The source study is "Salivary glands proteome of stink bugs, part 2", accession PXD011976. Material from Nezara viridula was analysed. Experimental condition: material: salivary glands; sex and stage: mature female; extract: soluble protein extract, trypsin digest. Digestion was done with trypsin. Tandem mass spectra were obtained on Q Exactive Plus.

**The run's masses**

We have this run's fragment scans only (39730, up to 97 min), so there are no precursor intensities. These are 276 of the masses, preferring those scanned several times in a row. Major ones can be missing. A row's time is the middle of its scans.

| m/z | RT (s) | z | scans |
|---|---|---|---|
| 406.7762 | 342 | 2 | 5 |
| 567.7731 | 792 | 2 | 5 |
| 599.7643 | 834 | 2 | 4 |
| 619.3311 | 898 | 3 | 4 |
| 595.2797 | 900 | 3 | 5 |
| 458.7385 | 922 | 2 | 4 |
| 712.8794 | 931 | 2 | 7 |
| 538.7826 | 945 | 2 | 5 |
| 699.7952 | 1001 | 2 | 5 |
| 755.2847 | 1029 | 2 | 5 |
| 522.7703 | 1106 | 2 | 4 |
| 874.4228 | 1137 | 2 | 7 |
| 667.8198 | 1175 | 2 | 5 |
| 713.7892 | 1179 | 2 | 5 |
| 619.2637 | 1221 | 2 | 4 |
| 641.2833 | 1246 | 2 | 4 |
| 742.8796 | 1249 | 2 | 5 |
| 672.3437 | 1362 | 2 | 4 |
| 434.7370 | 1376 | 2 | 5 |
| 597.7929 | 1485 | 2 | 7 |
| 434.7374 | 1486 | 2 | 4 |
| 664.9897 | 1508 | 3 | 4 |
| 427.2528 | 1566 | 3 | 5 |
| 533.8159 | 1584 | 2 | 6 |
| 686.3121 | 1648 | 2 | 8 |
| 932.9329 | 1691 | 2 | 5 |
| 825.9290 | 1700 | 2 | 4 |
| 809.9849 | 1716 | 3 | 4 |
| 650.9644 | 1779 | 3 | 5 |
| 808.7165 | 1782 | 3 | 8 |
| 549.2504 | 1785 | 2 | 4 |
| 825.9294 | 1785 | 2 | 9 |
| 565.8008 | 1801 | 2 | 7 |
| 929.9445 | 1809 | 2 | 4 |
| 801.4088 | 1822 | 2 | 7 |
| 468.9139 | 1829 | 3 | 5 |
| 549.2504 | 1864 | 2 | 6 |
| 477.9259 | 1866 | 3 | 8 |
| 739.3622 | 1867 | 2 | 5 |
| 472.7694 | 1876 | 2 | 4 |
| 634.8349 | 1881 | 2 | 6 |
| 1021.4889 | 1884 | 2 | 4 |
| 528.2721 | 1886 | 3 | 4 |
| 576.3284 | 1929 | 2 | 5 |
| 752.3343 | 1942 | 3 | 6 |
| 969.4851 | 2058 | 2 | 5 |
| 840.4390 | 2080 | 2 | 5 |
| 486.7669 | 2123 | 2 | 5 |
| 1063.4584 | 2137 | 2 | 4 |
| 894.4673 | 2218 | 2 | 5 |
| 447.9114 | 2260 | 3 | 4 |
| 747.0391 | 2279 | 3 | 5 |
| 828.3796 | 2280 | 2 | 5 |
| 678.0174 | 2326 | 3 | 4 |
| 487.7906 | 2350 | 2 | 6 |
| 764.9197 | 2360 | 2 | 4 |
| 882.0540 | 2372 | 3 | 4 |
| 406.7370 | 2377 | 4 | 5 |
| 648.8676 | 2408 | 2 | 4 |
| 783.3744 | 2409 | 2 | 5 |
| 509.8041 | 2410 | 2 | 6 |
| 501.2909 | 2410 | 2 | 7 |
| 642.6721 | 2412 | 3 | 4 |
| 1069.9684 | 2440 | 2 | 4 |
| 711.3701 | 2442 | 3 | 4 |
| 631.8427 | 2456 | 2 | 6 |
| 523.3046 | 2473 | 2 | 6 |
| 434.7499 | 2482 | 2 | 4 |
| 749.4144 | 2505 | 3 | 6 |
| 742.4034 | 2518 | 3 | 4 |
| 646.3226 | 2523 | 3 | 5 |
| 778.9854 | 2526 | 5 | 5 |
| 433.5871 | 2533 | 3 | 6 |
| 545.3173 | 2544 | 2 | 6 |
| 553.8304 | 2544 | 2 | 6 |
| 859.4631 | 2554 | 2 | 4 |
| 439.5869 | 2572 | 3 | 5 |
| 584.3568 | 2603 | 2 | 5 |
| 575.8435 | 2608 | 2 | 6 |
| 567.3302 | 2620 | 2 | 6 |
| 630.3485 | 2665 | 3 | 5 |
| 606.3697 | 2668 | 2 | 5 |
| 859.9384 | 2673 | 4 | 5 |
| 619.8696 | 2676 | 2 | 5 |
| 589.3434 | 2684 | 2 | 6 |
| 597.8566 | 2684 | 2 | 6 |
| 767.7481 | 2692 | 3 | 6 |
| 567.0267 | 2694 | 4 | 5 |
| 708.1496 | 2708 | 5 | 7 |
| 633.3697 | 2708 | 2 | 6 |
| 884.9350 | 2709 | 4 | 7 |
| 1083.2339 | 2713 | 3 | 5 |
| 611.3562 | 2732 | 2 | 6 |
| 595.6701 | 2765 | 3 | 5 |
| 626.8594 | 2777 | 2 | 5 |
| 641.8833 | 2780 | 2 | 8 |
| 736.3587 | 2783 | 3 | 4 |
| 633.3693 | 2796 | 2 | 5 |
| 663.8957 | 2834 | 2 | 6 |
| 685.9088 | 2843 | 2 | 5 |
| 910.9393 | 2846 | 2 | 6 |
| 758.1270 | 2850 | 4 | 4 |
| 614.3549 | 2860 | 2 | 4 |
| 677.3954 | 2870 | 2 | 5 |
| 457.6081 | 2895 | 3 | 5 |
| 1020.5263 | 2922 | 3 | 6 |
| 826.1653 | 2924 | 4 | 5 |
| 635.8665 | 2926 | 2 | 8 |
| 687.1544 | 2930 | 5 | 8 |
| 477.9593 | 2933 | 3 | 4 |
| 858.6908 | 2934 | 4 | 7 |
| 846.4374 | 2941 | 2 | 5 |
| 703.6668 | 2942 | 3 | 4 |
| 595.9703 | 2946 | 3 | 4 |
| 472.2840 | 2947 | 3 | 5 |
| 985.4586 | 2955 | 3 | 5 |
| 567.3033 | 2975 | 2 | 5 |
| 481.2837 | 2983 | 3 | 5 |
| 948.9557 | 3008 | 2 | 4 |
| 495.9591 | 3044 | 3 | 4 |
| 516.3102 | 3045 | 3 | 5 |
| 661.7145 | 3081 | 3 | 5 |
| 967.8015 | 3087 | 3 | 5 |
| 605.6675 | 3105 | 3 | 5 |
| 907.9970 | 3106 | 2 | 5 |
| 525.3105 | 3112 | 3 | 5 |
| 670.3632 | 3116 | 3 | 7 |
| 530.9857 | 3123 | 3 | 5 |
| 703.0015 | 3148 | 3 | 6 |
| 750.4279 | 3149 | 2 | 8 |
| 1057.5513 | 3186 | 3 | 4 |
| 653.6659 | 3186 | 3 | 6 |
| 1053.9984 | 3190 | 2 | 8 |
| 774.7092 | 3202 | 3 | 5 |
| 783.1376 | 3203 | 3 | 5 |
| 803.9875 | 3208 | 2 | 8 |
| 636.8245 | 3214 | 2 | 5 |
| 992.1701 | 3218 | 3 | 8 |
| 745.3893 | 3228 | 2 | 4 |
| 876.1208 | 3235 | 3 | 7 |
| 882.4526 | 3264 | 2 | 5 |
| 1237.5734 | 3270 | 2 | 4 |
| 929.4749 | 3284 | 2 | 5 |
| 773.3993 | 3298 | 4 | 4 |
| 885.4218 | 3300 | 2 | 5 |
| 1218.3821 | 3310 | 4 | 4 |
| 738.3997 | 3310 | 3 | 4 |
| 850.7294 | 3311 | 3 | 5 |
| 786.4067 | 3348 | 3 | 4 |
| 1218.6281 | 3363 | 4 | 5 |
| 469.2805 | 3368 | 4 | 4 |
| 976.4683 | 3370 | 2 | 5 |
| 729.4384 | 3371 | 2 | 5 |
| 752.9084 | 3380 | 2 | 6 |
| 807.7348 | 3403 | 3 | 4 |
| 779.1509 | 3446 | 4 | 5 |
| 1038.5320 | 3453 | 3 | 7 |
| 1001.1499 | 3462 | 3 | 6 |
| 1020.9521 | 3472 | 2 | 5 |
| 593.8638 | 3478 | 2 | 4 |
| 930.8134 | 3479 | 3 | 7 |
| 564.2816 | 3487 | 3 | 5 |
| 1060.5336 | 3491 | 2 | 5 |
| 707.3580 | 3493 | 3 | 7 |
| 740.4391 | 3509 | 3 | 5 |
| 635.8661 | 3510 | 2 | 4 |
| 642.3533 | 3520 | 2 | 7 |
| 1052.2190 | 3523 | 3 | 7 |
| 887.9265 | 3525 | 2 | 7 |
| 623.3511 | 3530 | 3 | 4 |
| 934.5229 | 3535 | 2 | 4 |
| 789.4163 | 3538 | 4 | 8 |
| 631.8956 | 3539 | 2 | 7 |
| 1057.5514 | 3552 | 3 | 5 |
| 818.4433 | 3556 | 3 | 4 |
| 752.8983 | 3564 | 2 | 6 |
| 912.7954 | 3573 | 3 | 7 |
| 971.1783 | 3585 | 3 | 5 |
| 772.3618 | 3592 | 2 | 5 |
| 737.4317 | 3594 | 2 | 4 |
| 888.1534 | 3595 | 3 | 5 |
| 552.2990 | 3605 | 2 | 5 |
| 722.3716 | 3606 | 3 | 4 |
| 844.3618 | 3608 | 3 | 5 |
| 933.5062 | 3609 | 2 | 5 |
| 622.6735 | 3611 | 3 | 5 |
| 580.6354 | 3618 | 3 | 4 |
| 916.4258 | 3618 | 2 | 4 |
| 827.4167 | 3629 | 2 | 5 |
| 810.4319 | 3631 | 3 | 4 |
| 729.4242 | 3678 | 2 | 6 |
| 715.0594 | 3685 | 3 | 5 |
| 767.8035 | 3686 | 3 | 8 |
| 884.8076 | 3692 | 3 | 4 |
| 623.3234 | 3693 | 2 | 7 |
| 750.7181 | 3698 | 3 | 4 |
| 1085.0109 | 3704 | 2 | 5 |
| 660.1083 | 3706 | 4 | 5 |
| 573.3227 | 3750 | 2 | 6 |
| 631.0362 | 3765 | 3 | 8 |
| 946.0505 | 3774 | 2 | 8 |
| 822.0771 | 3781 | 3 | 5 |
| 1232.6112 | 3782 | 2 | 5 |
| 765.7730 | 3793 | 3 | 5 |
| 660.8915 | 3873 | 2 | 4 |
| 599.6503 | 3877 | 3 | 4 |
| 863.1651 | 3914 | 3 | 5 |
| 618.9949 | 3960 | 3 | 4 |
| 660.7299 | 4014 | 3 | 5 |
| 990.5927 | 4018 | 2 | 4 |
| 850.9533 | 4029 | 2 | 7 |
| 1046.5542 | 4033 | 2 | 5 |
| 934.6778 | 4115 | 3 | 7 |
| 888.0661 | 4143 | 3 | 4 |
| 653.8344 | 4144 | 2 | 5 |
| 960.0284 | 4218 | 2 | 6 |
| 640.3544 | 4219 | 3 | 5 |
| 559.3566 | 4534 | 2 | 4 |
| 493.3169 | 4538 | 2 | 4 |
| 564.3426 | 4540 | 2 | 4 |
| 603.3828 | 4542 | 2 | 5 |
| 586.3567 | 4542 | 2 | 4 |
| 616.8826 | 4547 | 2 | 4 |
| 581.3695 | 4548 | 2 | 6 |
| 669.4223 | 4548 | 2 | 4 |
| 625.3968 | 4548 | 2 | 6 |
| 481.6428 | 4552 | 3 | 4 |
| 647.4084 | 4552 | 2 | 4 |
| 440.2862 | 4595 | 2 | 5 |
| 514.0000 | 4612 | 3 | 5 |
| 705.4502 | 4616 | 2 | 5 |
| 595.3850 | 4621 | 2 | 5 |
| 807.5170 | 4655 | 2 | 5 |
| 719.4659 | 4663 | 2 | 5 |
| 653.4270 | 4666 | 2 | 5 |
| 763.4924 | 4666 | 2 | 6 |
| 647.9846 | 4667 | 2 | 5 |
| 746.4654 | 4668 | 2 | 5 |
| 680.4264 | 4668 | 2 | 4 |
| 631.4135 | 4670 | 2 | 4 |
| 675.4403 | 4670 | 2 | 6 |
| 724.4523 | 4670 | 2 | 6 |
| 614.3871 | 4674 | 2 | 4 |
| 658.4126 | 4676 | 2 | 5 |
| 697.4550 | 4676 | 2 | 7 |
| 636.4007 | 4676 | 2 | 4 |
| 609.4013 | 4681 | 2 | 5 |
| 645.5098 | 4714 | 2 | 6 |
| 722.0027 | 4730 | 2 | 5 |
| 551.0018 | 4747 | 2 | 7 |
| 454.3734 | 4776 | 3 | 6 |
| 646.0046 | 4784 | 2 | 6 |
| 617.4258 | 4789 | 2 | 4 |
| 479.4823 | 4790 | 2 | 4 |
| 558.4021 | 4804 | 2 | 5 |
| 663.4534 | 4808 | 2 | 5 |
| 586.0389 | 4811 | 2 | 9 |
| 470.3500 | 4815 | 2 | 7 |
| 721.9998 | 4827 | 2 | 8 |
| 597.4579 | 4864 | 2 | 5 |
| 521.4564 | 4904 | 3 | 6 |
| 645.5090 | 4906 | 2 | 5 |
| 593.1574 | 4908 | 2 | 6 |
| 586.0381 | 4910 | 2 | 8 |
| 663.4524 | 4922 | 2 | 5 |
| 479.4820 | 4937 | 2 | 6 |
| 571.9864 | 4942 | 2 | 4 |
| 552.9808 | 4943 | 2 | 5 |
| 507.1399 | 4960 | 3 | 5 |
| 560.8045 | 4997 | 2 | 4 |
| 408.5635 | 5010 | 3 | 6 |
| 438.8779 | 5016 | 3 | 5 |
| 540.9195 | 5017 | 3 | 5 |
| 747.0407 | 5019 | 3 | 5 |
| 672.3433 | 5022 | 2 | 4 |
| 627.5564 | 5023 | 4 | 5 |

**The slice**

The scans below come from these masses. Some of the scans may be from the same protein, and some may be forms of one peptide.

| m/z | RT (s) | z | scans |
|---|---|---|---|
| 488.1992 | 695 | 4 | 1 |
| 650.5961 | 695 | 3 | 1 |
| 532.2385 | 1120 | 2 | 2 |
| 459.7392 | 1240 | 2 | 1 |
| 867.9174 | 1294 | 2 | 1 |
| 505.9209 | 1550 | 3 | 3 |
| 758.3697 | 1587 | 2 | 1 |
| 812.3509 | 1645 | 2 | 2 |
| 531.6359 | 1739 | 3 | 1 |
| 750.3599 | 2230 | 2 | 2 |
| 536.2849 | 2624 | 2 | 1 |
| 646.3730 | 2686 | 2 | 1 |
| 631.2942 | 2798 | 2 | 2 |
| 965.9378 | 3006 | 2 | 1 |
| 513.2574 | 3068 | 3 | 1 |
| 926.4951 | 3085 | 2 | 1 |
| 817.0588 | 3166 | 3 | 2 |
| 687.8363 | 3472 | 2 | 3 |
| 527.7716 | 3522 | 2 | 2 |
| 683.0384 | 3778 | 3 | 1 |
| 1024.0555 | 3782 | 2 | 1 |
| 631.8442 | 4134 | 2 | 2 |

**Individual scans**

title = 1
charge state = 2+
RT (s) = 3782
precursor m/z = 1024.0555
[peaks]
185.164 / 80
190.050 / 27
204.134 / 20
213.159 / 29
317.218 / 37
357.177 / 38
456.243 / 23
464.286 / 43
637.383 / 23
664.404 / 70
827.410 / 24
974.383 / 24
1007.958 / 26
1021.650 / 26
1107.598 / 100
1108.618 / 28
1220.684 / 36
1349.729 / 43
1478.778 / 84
Interpreted peaks: 185.164 a2, 204.134 y2, 213.159 b2, 317.218 y3, 357.177 internal-IEN, 456.243 b4, 464.286 y4, 664.404 y6, 827.410 b7, 1107.598 y10, 1220.684 y11, 1349.729 y12, 1478.778 y13
Candidates, best first:
- VIENLEELTNLDSLFLGK 99%

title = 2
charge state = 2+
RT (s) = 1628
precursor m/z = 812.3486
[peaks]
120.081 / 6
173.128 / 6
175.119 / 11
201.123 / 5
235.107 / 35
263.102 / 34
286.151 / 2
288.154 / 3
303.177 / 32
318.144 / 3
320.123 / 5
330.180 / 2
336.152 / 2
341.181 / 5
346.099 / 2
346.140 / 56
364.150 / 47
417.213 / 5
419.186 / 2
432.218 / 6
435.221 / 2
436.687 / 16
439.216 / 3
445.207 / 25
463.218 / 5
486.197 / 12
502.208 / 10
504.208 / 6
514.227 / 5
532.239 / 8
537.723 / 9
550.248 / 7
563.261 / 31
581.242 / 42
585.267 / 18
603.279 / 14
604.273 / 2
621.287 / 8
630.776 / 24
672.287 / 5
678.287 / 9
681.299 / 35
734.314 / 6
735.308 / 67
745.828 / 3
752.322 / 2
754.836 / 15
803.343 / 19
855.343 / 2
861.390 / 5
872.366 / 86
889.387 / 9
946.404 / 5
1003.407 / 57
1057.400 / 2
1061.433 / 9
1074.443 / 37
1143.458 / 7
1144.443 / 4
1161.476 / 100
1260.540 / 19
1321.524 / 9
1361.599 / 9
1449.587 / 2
Interpreted peaks: 120.081 immonium F, 173.128 internal-TV-CO, 175.119 y1, 201.123 internal-TV, 235.107 a2, 263.102 b2, 286.151 y2-NH3, 288.154 internal-TVS, 303.177 y2, 336.152 a3, 346.140 b3-H2O, 364.150 b3, 432.218 y3, 435.221 a4, 436.687 y7^2, 445.207 b4-H2O, 463.218 b4, 502.208 y8^2, 532.239 b5-H2O, 537.723 y9^2, 550.248 b5, 563.261 y4, 581.242 y10^2, 603.279 b6-H2O, 621.287 b6, 630.776 y11^2, 678.287 y5, 681.299 y12^2, 734.314 b7-H2O, 735.308 y6, 745.828 y13-H2O^2, 752.322 b7, 754.836 y13^2, 803.343 parent-H2O^2, 855.343 y7-NH3, 861.390 a8, 872.366 y7, 889.387 b8, 946.404 b9, 1003.407 y8, 1061.433 b10, 1074.443 y9, 1143.458 y10-H2O, 1144.443 y10-NH3, 1161.476 y10, 1260.540 y11, 1321.524 b12, 1361.599 y12, 1449.587 b13
Candidates, best first:
- DFTVSAMHGDMEQR 99%

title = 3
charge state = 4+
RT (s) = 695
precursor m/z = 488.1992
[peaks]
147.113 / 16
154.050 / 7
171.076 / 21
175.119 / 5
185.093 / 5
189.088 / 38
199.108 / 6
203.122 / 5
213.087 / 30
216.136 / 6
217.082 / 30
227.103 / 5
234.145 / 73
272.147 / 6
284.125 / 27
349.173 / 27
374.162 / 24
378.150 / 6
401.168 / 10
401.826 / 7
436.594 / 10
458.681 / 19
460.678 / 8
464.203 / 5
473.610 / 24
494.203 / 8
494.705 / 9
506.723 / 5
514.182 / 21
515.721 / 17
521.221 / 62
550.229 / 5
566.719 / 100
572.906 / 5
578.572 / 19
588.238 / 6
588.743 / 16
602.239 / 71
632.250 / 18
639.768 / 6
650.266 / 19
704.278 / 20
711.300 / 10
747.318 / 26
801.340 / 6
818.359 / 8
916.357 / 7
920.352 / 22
Interpreted peaks: 147.113 y1, 185.093 internal-PD-CO, 189.088 a2, 199.108 internal-PE-CO, 213.087 internal-PD, 216.136 y2-H2O, 217.082 b2, 227.103 internal-PE, 234.145 y2, 284.125 internal-PDA, 349.173 y3, 374.162 y7^2, 378.150 b10^3, 401.168 y8-NH3^2, 401.826 b11^3, 458.681 y9-NH3^2, 460.678 b8^2, 464.203 y4, 514.182 internal-PEGDD, 515.721 y10^2, 521.221 y5, 566.719 b10^2, 578.572 y16^3, 602.239 b11^2, 632.250 y6-H2O, 639.768 y12-H2O^2, 650.266 y6, 747.318 y7, 818.359 y8, 916.357 y9-NH3, 920.352 b8
Candidates, best first:
- SEDANHEHPDAPEGDDSK 99%

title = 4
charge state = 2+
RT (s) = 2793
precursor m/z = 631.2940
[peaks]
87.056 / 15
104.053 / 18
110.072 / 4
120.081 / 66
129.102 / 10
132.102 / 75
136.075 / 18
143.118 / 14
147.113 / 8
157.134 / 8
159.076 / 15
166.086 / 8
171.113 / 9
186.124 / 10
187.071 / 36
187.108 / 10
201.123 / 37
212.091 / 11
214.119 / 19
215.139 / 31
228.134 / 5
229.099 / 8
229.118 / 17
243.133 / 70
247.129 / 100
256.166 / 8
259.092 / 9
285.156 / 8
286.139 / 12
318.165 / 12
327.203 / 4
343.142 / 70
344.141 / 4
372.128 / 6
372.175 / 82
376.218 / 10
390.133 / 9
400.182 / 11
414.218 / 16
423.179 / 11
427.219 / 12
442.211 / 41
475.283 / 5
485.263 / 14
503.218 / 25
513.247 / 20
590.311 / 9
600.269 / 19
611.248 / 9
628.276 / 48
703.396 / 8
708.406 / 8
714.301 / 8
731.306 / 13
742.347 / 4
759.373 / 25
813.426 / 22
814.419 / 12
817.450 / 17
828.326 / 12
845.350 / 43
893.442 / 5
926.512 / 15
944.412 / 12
Interpreted peaks: 87.056 immonium N, 104.053 immonium M, 132.102 y1, 143.118 internal-VA-CO, 159.076 internal-AD-CO, 171.113 internal-VA, 186.124 internal-NV-CO, 187.071 internal-AD, 214.119 internal-NV, 215.139 a2, 229.099 internal-MP, 229.118 y2-H2O, 243.133 b2, 247.129 y2, 259.092 internal-EE, 285.156 internal-NVA, 286.139 internal-VAD, 318.165 y3, 343.142 internal-PMN, 372.175 b3, 390.133 internal-EEM, 400.182 internal-NVAD, 442.211 internal-PMNV, 503.218 b4, 513.247 internal-PMNVA, 600.269 b5, 628.276 internal-PMNVAD, 731.306 b6, 742.347 y7-NH3, 759.373 y7, 828.326 b7-NH3, 845.350 b7, 944.412 b8
Candidates, best first:
- IEEMPMNVADL 99%

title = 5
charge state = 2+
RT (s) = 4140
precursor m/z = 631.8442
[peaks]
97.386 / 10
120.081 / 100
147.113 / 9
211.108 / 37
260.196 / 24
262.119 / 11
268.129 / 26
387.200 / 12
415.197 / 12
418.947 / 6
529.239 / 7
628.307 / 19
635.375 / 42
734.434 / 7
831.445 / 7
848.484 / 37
Interpreted peaks: no assignments
Candidates, best first: no peptide assigned

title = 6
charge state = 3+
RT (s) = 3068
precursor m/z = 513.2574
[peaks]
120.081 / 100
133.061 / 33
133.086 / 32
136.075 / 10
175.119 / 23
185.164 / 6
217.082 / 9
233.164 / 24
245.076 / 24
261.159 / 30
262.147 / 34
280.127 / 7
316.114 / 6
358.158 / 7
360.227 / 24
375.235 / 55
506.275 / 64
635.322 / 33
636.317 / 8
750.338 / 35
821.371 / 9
Interpreted peaks: 120.081 immonium F, 175.119 y1, 217.082 internal-DE-CO, 233.164 a2, 245.076 internal-DE, 261.159 b2, 262.147 y2, 316.114 internal-DEA, 358.158 internal-LDE, 360.227 b3, 375.235 y3, 506.275 y4, 635.322 y5, 750.338 y6, 821.371 y7
Candidates, best first:
- IFVLDEADEMLSR 99%

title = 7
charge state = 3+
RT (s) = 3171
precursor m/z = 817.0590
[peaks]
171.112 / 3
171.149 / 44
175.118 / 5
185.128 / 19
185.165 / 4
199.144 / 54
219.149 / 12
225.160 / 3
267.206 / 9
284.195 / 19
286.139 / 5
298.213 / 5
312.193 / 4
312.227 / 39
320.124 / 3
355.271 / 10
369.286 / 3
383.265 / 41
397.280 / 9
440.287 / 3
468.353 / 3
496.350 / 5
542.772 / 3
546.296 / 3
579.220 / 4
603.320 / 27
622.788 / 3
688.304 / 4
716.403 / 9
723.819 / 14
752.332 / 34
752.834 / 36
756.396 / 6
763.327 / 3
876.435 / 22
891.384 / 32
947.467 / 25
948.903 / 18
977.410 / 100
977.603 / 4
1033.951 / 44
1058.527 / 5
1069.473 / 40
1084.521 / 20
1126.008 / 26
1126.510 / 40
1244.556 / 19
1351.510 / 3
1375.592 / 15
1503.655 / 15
Interpreted peaks: 171.112 internal-LG, 171.149 a2, 175.118 y1, 185.128 internal-IA, 199.144 b2, 284.195 internal-VIA, 286.139 internal-LGD, 298.213 internal-IAL, 312.227 b3, 320.124 internal-GDF, 355.271 a4, 383.265 b4, 397.280 internal-VIAL, 468.353 a5, 496.350 b5, 542.772 y10^2, 546.296 y5, 603.320 y6, 622.788 y11^2, 688.304 y12^2, 716.403 y7, 723.819 y13^2, 752.332 y14^2, 752.834 y14^2 iso1, 876.435 y8, 891.384 y16^2, 947.467 y9, 948.903 y17^2, 977.410 y18^2, 1033.951 y19^2, 1069.473 y20^2, 1084.521 y10, 1126.008 y21^2, 1126.510 y21^2 iso1, 1244.556 y11, 1375.592 y12, 1503.655 y14
Candidates, best first:
- VVIALGDFMGAMC(cam)HAC(cam)IGGTNVR 99%

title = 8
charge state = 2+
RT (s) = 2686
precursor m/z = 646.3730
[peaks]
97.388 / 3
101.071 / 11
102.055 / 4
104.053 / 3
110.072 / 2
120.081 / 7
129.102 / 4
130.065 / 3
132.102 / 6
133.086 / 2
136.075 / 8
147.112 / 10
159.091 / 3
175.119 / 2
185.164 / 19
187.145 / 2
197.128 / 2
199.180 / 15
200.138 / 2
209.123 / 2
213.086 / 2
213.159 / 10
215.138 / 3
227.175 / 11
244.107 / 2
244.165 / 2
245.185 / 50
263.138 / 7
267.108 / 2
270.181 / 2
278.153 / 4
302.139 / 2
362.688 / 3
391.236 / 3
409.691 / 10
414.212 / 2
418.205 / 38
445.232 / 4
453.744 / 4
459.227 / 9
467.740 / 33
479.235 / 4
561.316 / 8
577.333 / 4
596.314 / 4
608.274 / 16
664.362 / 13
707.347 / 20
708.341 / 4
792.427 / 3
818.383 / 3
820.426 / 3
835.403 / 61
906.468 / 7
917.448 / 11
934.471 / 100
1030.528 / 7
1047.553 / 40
Interpreted peaks: 101.071 immonium Q, 102.055 immonium E, 110.072 immonium H, 132.102 y1, 185.164 internal-VI-CO, 200.138 a2, 213.159 internal-VI, 227.175 y2-H2O, 245.185 y2, 267.108 internal-HE, 409.691 b7-NH3^2, 418.205 b7^2, 459.227 b8-NH3^2, 467.740 b8^2, 479.235 b4, 608.274 b5, 707.347 b6, 818.383 b7-NH3, 835.403 b7, 917.448 b8-NH3, 934.471 b8, 1030.528 b9-NH3, 1047.553 b9
Candidates, best first:
- NLNHEVQVILL 99%

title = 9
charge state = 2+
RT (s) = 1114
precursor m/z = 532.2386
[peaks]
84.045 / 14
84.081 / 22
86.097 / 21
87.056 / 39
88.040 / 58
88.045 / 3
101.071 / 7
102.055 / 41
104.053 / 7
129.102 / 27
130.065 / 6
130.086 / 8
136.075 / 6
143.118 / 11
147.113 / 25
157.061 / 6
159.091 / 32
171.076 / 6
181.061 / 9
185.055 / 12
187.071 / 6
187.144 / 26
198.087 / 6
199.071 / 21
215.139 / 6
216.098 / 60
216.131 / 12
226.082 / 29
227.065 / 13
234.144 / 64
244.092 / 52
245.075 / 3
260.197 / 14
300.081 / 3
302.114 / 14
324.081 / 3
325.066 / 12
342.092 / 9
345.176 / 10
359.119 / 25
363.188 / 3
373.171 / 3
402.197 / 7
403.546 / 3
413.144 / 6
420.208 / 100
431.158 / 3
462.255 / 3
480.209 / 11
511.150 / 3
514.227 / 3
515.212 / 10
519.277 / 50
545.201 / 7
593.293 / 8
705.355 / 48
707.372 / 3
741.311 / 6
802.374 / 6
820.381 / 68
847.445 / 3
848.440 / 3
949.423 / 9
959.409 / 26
Interpreted peaks: 84.045 immonium E-H2O, 84.081 immonium K-NH3, 87.056 a1, 88.040 immonium D, 102.055 immonium E, 129.102 y1-H2O, 130.086 y1-NH3, 147.113 y1, 159.091 immonium W, 187.071 internal-GE, 216.098 a2, 216.131 y2-H2O, 226.082 b2-H2O, 227.065 b2-NH3, 234.144 y2, 244.092 b2, 245.075 internal-ED, 302.114 internal-DW, 342.092 b3-NH3, 345.176 y3-H2O, 359.119 b3, 363.188 y3, 373.171 internal-VGES, 402.197 y4-H2O, 413.144 internal-EDW-H2O, 420.208 y4, 431.158 internal-EDW, 519.277 y5, 545.201 b4, 705.355 y6, 802.374 y7-H2O, 820.381 y7, 949.423 y8
Candidates, best first:
- NEDWVGESK 99%

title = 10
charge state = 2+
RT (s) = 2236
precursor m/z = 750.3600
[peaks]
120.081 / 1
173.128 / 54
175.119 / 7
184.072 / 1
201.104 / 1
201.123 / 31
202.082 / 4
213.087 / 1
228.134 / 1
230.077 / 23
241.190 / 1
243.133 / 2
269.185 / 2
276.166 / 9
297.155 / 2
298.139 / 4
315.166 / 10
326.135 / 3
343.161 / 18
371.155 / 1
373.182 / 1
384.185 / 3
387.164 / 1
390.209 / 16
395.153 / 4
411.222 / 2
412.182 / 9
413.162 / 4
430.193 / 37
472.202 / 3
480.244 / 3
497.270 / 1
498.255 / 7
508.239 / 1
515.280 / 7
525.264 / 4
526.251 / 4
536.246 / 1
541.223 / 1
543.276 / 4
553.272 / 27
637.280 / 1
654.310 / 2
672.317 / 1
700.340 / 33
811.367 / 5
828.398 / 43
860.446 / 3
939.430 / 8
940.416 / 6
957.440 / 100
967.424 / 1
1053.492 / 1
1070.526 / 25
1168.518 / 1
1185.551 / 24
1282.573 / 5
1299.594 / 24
Interpreted peaks: 120.081 immonium F, 173.128 a2, 175.119 y1, 201.123 b2, 202.082 internal-ND-CO, 228.134 internal-LN, 230.077 internal-ND, 243.133 internal-IE, 276.166 y2, 297.155 b3-H2O, 298.139 b3-NH3, 315.166 b3, 343.161 internal-LND, 373.182 y3-NH3, 390.209 y3, 412.182 b4-H2O, 413.162 b4-NH3, 430.193 b4, 472.202 internal-NDIE, 515.280 a5, 525.264 b5-H2O, 526.251 b5-NH3, 536.246 y4-NH3, 543.276 b5, 553.272 y4, 654.310 b6-H2O, 672.317 b6, 700.340 y5, 811.367 y6-NH3, 828.398 y6, 939.430 y7-H2O, 940.416 y7-NH3, 957.440 y7, 1053.492 y8-NH3, 1070.526 y8, 1168.518 y9-NH3, 1185.551 y9, 1282.573 y10-NH3, 1299.594 y10
Candidates, best first:
- SLNDIEQFYNTR 99%

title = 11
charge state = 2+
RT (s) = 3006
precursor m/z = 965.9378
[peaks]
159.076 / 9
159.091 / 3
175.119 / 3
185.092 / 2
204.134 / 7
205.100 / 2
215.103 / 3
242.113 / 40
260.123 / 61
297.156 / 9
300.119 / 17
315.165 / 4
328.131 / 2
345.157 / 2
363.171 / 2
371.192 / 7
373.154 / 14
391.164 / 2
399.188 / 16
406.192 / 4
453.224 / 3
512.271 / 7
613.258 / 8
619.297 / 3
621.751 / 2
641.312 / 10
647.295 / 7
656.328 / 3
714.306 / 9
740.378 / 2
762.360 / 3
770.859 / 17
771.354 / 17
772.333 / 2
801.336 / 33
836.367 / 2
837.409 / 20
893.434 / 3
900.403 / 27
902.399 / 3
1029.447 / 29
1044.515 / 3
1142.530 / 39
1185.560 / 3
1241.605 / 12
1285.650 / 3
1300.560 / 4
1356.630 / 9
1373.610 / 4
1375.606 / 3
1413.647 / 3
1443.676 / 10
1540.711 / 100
Interpreted peaks: 159.076 b2, 175.119 y1, 185.092 internal-PS, 215.103 internal-DV, 242.113 b3-H2O, 260.123 b3, 300.119 internal-PSD, 363.171 a4, 373.154 b4-H2O, 391.164 b4, 399.188 internal-PSDV, 453.224 y3, 512.271 internal-PSDVL, 613.258 y4, 641.312 internal-PSDVLE, 714.306 y5, 770.859 y13^2, 771.354 y13^2 iso1, 801.336 y6, 900.403 y7, 1029.447 y8, 1142.530 y9, 1241.605 y10, 1356.630 y11, 1540.711 y13
Candidates, best first:
- SATMPSDVLEVSTC(cam)FMR 99%

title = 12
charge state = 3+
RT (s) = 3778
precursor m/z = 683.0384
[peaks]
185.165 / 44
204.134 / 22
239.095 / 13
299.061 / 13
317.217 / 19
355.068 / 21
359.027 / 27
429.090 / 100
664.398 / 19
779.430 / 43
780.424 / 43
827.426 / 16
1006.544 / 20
The same neutral mass as scan 1, in a different charge state and at about the same time. The peaks in common include scan 1's b7, y2, y3 and y6.
Interpreted peaks: 185.165 a2, 204.134 y2, 317.217 y3, 664.398 y6, 779.430 y7, 827.426 b7, 1006.544 y9
Candidates, best first:
- VIENLEELTNLDSLFLGK 90%

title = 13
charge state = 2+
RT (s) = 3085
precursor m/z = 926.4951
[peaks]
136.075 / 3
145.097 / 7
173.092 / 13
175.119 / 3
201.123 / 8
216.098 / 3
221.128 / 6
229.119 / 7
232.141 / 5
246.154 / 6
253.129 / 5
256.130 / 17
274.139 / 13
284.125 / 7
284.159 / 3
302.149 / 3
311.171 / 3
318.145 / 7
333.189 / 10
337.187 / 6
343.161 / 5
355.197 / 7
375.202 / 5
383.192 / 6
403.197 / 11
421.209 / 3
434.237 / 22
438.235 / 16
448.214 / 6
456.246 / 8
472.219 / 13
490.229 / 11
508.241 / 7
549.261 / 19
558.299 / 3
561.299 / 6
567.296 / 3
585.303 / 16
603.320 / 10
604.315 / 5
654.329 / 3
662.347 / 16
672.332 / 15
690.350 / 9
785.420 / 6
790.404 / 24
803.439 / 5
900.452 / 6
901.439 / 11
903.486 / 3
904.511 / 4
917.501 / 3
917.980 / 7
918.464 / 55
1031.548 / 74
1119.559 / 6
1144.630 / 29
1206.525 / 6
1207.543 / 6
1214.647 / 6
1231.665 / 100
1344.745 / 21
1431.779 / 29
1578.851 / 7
Interpreted peaks: 145.097 a2, 173.092 b2, 175.119 y1, 201.123 internal-SI, 229.119 internal-ID, 246.154 y2, 256.130 b3-H2O, 274.139 b3, 333.189 y3, 403.197 b4-H2O, 421.209 b4, 434.237 y4, 490.229 b5-H2O, 508.241 b5, 549.261 y5, 603.320 b6-H2O, 662.347 y6, 690.350 b7-H2O, 790.404 y7, 900.452 y8-H2O, 901.439 y8-NH3, 917.980 parent-NH3^2, 918.464 y8, 1031.548 y9, 1144.630 y10, 1214.647 y11-NH3, 1231.665 y11, 1344.745 y12, 1431.779 y13, 1578.851 y14
Candidates, best first:
- TATFSISILQQIDTSAR 99%

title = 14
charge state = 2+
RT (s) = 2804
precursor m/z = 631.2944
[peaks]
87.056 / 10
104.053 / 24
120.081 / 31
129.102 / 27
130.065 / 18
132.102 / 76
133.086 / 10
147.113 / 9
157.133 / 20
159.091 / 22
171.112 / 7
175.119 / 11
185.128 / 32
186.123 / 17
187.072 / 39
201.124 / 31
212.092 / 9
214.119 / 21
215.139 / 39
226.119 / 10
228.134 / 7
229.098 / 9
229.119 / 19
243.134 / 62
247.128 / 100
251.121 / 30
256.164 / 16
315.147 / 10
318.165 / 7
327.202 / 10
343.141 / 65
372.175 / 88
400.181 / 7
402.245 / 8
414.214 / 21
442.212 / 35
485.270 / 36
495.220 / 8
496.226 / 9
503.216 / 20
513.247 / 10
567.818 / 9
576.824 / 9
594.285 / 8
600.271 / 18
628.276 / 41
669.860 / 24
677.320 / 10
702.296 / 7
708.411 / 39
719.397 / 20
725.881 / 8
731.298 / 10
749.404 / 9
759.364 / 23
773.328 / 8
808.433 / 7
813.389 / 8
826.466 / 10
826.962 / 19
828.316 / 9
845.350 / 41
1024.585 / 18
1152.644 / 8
Same precursor as scan 4 and at about the same time. The peaks in common include that scan's b3, b4, b5, b7, y1, y2, y3 and y7.
Interpreted peaks: 87.056 immonium N, 104.053 immonium M, 132.102 y1, 215.139 a2, 229.119 y2-H2O, 243.134 b2, 247.128 y2, 318.165 y3, 343.141 internal-PMN, 372.175 b3, 400.181 internal-NVAD, 442.212 internal-PMNV, 503.216 b4, 513.247 internal-PMNVA, 600.271 b5, 628.276 internal-PMNVAD, 759.364 y7, 828.316 b7-NH3, 845.350 b7
Candidates, best first:
- IEEMPMNVADL 99%

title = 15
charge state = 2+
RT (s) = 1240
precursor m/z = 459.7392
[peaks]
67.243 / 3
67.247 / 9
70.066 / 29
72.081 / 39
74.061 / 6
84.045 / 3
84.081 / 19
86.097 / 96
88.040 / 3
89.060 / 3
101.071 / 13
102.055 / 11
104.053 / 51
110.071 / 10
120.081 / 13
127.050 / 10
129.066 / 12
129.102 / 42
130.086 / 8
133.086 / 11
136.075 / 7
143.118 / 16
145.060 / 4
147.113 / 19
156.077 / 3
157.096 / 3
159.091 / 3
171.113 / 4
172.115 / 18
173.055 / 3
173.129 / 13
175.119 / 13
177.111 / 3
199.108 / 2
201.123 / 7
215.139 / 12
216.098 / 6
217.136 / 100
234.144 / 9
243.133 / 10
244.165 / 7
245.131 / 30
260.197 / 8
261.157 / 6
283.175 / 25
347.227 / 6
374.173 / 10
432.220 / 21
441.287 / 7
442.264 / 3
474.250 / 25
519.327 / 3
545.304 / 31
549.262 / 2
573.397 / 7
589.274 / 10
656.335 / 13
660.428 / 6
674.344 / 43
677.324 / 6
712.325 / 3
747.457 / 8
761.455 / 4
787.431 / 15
Interpreted peaks: 84.045 immonium E-H2O, 84.081 immonium K-NH3, 86.097 immonium L/I, 102.055 immonium E, 104.053 immonium M, 129.102 y1-H2O, 130.086 y1-NH3, 143.118 internal-LG-CO, 147.113 y1, 171.113 internal-LG, 215.139 internal-LE-CO, 217.136 a2, 243.133 internal-LE, 245.131 b2, 261.157 y2, 374.173 b3, 432.220 y4, 545.304 y5, 656.335 y6-H2O, 674.344 y6, 787.431 y7
Candidates, best first:
- MLELGNNK 99%

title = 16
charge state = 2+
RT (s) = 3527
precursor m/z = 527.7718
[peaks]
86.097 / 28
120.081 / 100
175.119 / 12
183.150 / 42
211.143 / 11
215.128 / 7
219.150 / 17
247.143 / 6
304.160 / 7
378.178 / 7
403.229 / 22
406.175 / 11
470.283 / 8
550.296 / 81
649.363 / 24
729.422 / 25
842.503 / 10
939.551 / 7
Interpreted peaks: 120.081 immonium F, 175.119 y1, 219.150 internal-FV-CO, 247.143 internal-FV, 304.160 y2, 378.178 a3, 403.229 y3, 406.175 b3, 550.296 y4, 649.363 y5
Candidates, best first:
- (pyro)-QFFVFVER 99%

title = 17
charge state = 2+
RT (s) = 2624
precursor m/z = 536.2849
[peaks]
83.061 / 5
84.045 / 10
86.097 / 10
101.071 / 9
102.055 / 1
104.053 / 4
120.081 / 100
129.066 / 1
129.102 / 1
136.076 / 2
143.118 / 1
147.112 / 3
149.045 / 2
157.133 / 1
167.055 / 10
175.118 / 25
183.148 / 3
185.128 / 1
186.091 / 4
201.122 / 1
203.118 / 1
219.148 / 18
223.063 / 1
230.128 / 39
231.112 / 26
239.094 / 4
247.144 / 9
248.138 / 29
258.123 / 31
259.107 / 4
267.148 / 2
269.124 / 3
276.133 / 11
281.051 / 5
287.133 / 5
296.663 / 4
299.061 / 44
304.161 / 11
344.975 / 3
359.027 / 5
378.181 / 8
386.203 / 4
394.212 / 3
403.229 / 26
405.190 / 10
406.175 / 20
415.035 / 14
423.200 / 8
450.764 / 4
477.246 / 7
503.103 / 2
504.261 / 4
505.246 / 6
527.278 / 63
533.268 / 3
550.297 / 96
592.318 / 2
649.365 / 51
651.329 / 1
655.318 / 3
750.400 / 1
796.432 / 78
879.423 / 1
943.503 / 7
Compared with scan 16, the neutral mass is about 17.03 Da heavier. The peaks in common include that scan's y1, y2, y3, y4 and y5. Shifted by that mass: that scan's b3 to 423.200.
Interpreted peaks: 84.045 immonium E-H2O, 101.071 a1, 102.055 immonium E, 120.081 immonium F, 175.118 y1, 219.148 internal-FV-CO, 247.144 internal-FV, 248.138 a2, 258.123 b2-H2O, 259.107 b2-NH3, 276.133 b2, 287.133 y2-NH3, 304.161 y2, 386.203 y3-NH3, 394.212 internal-FFV, 403.229 y3, 405.190 b3-H2O, 406.175 b3-NH3, 423.200 b3, 504.261 b4-H2O, 505.246 b4-NH3, 527.278 parent-H2O^2, 533.268 y4-NH3, 550.297 y4, 649.365 y5, 651.329 b5-H2O, 750.400 b6-H2O, 796.432 y6, 943.503 y7
Candidates, best first:
- QFFVFVER 99%

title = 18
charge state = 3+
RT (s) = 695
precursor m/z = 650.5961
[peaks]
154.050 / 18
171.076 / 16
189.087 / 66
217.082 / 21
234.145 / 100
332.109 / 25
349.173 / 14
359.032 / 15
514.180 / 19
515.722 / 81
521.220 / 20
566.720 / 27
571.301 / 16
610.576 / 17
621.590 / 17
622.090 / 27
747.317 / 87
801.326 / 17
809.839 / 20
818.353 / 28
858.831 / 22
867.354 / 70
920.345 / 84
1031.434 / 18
The same neutral mass as scan 3, at another charge and at about the same time. Shared peaks include that scan's b8, b10^2, y2, y3, y5, y7, y8 and y10^2.
Interpreted peaks: 189.087 a2, 217.082 b2, 234.145 y2, 332.109 b3, 349.173 y3, 514.180 internal-PEGDD, 515.722 y10^2, 521.220 y5, 566.720 b10^2, 621.590 y17^3, 747.317 y7, 801.326 y8-NH3, 809.839 y15^2, 818.353 y8, 858.831 b16^2, 867.354 y16^2, 920.345 b8
Candidates, best first:
- SEDANHEHPDAPEGDDSK 90%

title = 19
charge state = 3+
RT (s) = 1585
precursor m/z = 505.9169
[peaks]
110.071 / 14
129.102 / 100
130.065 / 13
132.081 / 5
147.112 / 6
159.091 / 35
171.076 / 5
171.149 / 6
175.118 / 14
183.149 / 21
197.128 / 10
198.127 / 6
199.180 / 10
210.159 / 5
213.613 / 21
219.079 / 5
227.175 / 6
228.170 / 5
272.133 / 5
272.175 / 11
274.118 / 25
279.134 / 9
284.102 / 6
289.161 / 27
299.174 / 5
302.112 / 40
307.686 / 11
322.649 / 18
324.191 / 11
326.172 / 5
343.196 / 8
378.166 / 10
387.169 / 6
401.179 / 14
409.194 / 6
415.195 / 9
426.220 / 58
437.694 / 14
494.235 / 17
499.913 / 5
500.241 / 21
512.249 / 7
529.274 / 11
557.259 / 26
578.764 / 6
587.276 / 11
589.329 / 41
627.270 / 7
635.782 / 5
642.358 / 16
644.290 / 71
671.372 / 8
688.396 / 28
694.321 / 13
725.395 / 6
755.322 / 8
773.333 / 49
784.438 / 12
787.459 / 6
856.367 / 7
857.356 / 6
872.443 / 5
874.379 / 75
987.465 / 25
Interpreted peaks: 110.071 immonium H, 159.091 immonium W, 175.118 y1, 210.159 b2-H2O, 213.613 y3^2, 219.079 internal-SM, 228.170 b2, 272.133 y2-NH3, 274.118 internal-DW-CO, 279.134 y4^2, 289.161 y2, 302.112 internal-DW, 322.649 y5^2, 326.172 b3-NH3, 343.196 b3, 378.166 y6-H2O^2, 387.169 y6^2, 401.179 internal-VDW, 409.194 y3-NH3, 415.195 internal-DWL, 426.220 y3, 437.694 y7^2, 494.235 y8^2, 499.913 parent-H2O^3, 500.241 parent-NH3^3, 512.249 b4-NH3, 529.274 b4, 557.259 y4, 578.764 y9-NH3^2, 587.276 y9^2, 627.270 y5-NH3, 635.782 y10-H2O^2, 642.358 b5, 644.290 y5, 694.321 y11^2, 725.395 b6-H2O, 755.322 y6-H2O, 773.333 y6, 856.367 y7-H2O, 857.356 y7-NH3, 872.443 b7, 874.379 y7, 987.465 y8
Candidates, best first:
- KVDWLTESMHNR 99%

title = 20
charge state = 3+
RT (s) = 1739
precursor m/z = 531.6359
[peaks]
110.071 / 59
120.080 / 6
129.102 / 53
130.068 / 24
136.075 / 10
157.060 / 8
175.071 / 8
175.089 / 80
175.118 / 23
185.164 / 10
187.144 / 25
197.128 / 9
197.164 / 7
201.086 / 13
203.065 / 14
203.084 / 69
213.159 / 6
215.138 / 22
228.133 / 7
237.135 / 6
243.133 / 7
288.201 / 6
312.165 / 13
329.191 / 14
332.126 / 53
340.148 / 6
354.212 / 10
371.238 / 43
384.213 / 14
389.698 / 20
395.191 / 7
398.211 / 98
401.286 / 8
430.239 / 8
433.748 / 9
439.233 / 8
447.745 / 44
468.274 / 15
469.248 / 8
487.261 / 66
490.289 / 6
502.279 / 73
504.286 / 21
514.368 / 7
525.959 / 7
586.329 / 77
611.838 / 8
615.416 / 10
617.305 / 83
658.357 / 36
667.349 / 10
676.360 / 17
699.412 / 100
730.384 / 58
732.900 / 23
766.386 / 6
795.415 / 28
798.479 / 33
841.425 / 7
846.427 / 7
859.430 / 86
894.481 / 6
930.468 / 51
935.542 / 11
Interpreted peaks: 110.071 immonium H, 175.118 y1, 185.164 internal-VL-CO, 213.159 internal-VL, 215.138 internal-LE-CO, 237.135 internal-VH, 243.133 internal-LE, 312.165 y3-NH3, 329.191 y3, 389.698 b7-NH3^2, 398.211 b7^2, 430.239 y4, 439.233 b8-NH3^2, 447.745 b8^2, 468.274 y9^2, 469.248 y5-H2O, 487.261 y5, 504.286 b9^2, 525.959 parent-NH3^3, 586.329 y6, 611.838 y12^2, 658.357 b6, 667.349 y13-H2O^2, 676.360 y13^2, 699.412 y7, 732.900 y14^2, 795.415 b7, 798.479 y8, 894.481 b8, 935.542 y9
Candidates, best first:
- KLEMGVHVLVGTPGR 99%

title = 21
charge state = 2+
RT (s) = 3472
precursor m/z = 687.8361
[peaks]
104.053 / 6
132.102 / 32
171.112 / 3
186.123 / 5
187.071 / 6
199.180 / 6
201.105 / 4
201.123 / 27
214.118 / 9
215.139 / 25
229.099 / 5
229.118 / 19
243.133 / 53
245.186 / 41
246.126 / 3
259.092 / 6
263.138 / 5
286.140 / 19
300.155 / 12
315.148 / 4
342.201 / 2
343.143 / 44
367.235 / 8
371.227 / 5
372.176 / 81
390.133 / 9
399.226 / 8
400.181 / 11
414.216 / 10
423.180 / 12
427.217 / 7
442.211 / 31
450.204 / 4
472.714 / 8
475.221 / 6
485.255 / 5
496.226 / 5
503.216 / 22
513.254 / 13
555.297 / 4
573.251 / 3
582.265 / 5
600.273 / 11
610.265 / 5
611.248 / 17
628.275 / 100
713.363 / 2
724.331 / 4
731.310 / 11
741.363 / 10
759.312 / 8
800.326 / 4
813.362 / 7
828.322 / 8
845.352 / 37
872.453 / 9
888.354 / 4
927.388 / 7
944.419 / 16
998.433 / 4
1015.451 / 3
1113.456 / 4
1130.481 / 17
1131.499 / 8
Relative to scan 14, the neutral mass is about 113.08 Da heavier. Recurring here: scan 14's b2, b3, b4, b5, b7 and y1. Moved by the same mass: scan 14's y7 to 872.453 (y8 here).
Interpreted peaks: 104.053 immonium M, 132.102 y1, 171.112 internal-VA, 186.123 internal-NV-CO, 187.071 internal-AD, 201.105 internal-MP-CO, 201.123 internal-DL-CO, 214.118 internal-NV, 215.139 a2, 229.099 internal-MP, 229.118 internal-DL, 243.133 b2, 245.186 y2, 259.092 internal-EE, 286.140 internal-VAD, 300.155 internal-ADL, 342.201 y3-H2O, 343.143 internal-PMN, 372.176 b3, 390.133 internal-EEM, 399.226 internal-VADL, 400.181 internal-NVAD, 442.211 internal-PMNV, 475.221 a4, 503.216 b4, 600.273 b5, 628.275 internal-PMNVAD, 731.310 b6, 828.322 b7-NH3, 845.352 b7, 872.453 y8, 927.388 b8-NH3, 944.419 b8, 998.433 b9-NH3, 1015.451 b9, 1113.456 b10-NH3, 1130.481 b10
Candidates, best first:
- IEEMPMNVADLI 99%

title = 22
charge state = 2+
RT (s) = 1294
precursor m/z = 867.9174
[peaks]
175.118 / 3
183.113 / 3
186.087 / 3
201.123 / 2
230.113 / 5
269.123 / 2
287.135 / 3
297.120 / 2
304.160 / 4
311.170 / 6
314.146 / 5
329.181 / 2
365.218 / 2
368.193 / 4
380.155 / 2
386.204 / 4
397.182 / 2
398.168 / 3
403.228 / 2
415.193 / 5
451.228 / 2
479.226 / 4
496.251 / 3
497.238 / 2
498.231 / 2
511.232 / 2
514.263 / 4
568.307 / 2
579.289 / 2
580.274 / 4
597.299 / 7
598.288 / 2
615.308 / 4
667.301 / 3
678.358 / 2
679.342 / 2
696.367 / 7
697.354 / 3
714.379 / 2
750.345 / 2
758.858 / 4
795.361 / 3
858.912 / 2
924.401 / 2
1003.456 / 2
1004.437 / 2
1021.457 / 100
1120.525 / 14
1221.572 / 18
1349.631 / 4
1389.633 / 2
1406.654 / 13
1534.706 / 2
Interpreted peaks: 175.118 y1, 183.113 b2-H2O, 186.087 internal-QG, 201.123 b2, 230.113 internal-TQ, 287.135 y2-NH3, 304.160 y2, 311.170 b3-H2O, 314.146 internal-QGQ, 329.181 b3, 368.193 b4-H2O, 386.204 b4, 415.193 y3-H2O, 496.251 b5-H2O, 497.238 b5-NH3, 511.232 y8^2, 514.263 b5, 580.274 y4, 597.299 b6-H2O, 598.288 b6-NH3, 615.308 b6, 667.301 y5, 696.367 b7-H2O, 697.354 b7-NH3, 714.379 b7, 758.858 y13-H2O^2, 795.361 y6, 858.912 parent-H2O^2, 924.401 y7, 1003.456 y8-H2O, 1004.437 y8-NH3, 1021.457 y8, 1120.525 y9, 1221.572 y10, 1349.631 y11, 1389.633 y12-NH3, 1406.654 y12, 1534.706 y13
Candidates, best first:
- VTQGQTVPEQSFEER 99%

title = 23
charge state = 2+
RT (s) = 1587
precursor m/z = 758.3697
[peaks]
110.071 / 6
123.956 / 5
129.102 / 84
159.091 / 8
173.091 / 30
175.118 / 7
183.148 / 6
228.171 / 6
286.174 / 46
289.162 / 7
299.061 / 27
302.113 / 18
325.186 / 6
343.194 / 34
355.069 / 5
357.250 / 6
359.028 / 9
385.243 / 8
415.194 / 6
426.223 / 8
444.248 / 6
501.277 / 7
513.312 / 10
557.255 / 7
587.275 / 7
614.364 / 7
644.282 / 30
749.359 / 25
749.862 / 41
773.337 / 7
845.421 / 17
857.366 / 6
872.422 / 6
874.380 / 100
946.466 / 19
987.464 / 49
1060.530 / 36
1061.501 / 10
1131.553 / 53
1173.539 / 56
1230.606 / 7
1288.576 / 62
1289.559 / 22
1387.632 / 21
Same neutral mass as scan 19, at another charge and at about the same time. The peaks in common include scan 19's y2, y3, y4, y5, y6, y7, y8 and y9^2.
Interpreted peaks: 110.071 immonium H, 159.091 immonium W, 175.118 y1, 228.171 b2, 289.162 y2, 302.113 internal-DW, 325.186 b3-H2O, 343.194 b3, 415.194 internal-DWL, 426.223 y3, 557.255 y4, 587.275 y9^2, 644.282 y5, 749.359 parent-H2O^2, 749.862 parent-NH3^2, 773.337 y6, 857.366 y7-NH3, 874.380 y7, 987.464 y8, 1173.539 y9, 1288.576 y10, 1387.632 y11
Candidates, best first:
- KVDWLTESMHNR 99%

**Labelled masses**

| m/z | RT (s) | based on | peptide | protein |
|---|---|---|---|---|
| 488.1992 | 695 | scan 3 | SEDANHEHPDAPEGDDSK | Protein phosphatase 1 regulatory subunit 7 (A0A9P0HQG8) |
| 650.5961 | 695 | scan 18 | SEDANHEHPDAPEGDDSK | Protein phosphatase 1 regulatory subunit 7 (A0A9P0HQG8) |
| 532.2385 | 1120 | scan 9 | NEDWVGESK | Eukaryotic initiation factor 4A (A0A9P0H688) |
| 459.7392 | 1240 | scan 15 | MLELGNNK | Protein phosphatase 1 regulatory subunit 7 (A0A9P0HQG8) |
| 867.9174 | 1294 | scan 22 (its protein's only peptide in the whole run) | VTQGQTVPEQSFEER | Succinate dehydrogenase cytochrome b560 subunit, mitochondrial (A0A9P0HRD7) (rests on one peptide) |
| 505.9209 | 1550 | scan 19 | KVDWLTESMHNR | Eukaryotic initiation factor 4A (A0A9P0H688) |
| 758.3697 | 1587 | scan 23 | KVDWLTESMHNR | Eukaryotic initiation factor 4A (A0A9P0H688) |
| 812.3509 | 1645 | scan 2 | DFTVSAMHGDMEQR | Eukaryotic initiation factor 4A (A0A9P0H688) |
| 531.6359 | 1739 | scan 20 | KLEMGVHVLVGTPGR | Eukaryotic initiation factor 4A (A0A9P0H688) |
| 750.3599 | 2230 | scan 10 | SLNDIEQFYNTR | Eukaryotic initiation factor 4A (A0A9P0H688) |
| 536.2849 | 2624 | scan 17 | QFFVFVER | Eukaryotic initiation factor 4A (A0A9P0H688) |
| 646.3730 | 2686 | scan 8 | NLNHEVQVILL | Eukaryotic initiation factor 4A (A0A9P0H688) |
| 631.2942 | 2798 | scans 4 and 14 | IEEMPMNVADL | Eukaryotic initiation factor 4A (A0A9P0H688) |
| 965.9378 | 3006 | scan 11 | SATMPSDVLEVSTC(cam)FMR | Eukaryotic initiation factor 4A (A0A9P0H688) |
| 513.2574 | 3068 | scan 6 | IFVLDEADEMLSR | Eukaryotic initiation factor 4A (A0A9P0H688) |
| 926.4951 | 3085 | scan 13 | TATFSISILQQIDTSAR | Eukaryotic initiation factor 4A (A0A9P0H688) |
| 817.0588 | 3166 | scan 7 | VVIALGDFMGAMC(cam)HAC(cam)IGGTNVR | Eukaryotic initiation factor 4A (A0A9P0H688) |
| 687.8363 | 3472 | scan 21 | IEEMPMNVADLI | Eukaryotic initiation factor 4A (A0A9P0H688) |
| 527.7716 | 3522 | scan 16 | (pyro)-QFFVFVER | Eukaryotic initiation factor 4A (A0A9P0H688) |
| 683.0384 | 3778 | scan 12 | VIENLEELTNLDSLFLGK | Protein phosphatase 1 regulatory subunit 7 (A0A9P0HQG8) |
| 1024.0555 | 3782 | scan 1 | VIENLEELTNLDSLFLGK | Protein phosphatase 1 regulatory subunit 7 (A0A9P0HQG8) |
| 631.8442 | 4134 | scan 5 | no label | - |

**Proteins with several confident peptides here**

- Scans 1, 3, 12, 15 and 18: 3 peptides of Protein phosphatase 1 regulatory subunit 7 (NEZAVI_LOCUS14913, A0A9P0HQG8). These scans cover residues 38-55, 181-188 and 191-208 of its 350 residues.
- Scans 2, 4, 6, 7, 8, 9, 10, 11, 13, 14, 16, 17, 19, 20, 21 and 23: 13 peptides of Eukaryotic initiation factor 4A (NEZAVI_LOCUS6332, A0A9P0H688). These scans cover residues 10-18, 100-116, 136-158, 163-177, 194-206, 218-245, 264-271, 300-325 and 399-422 of its 422 residues.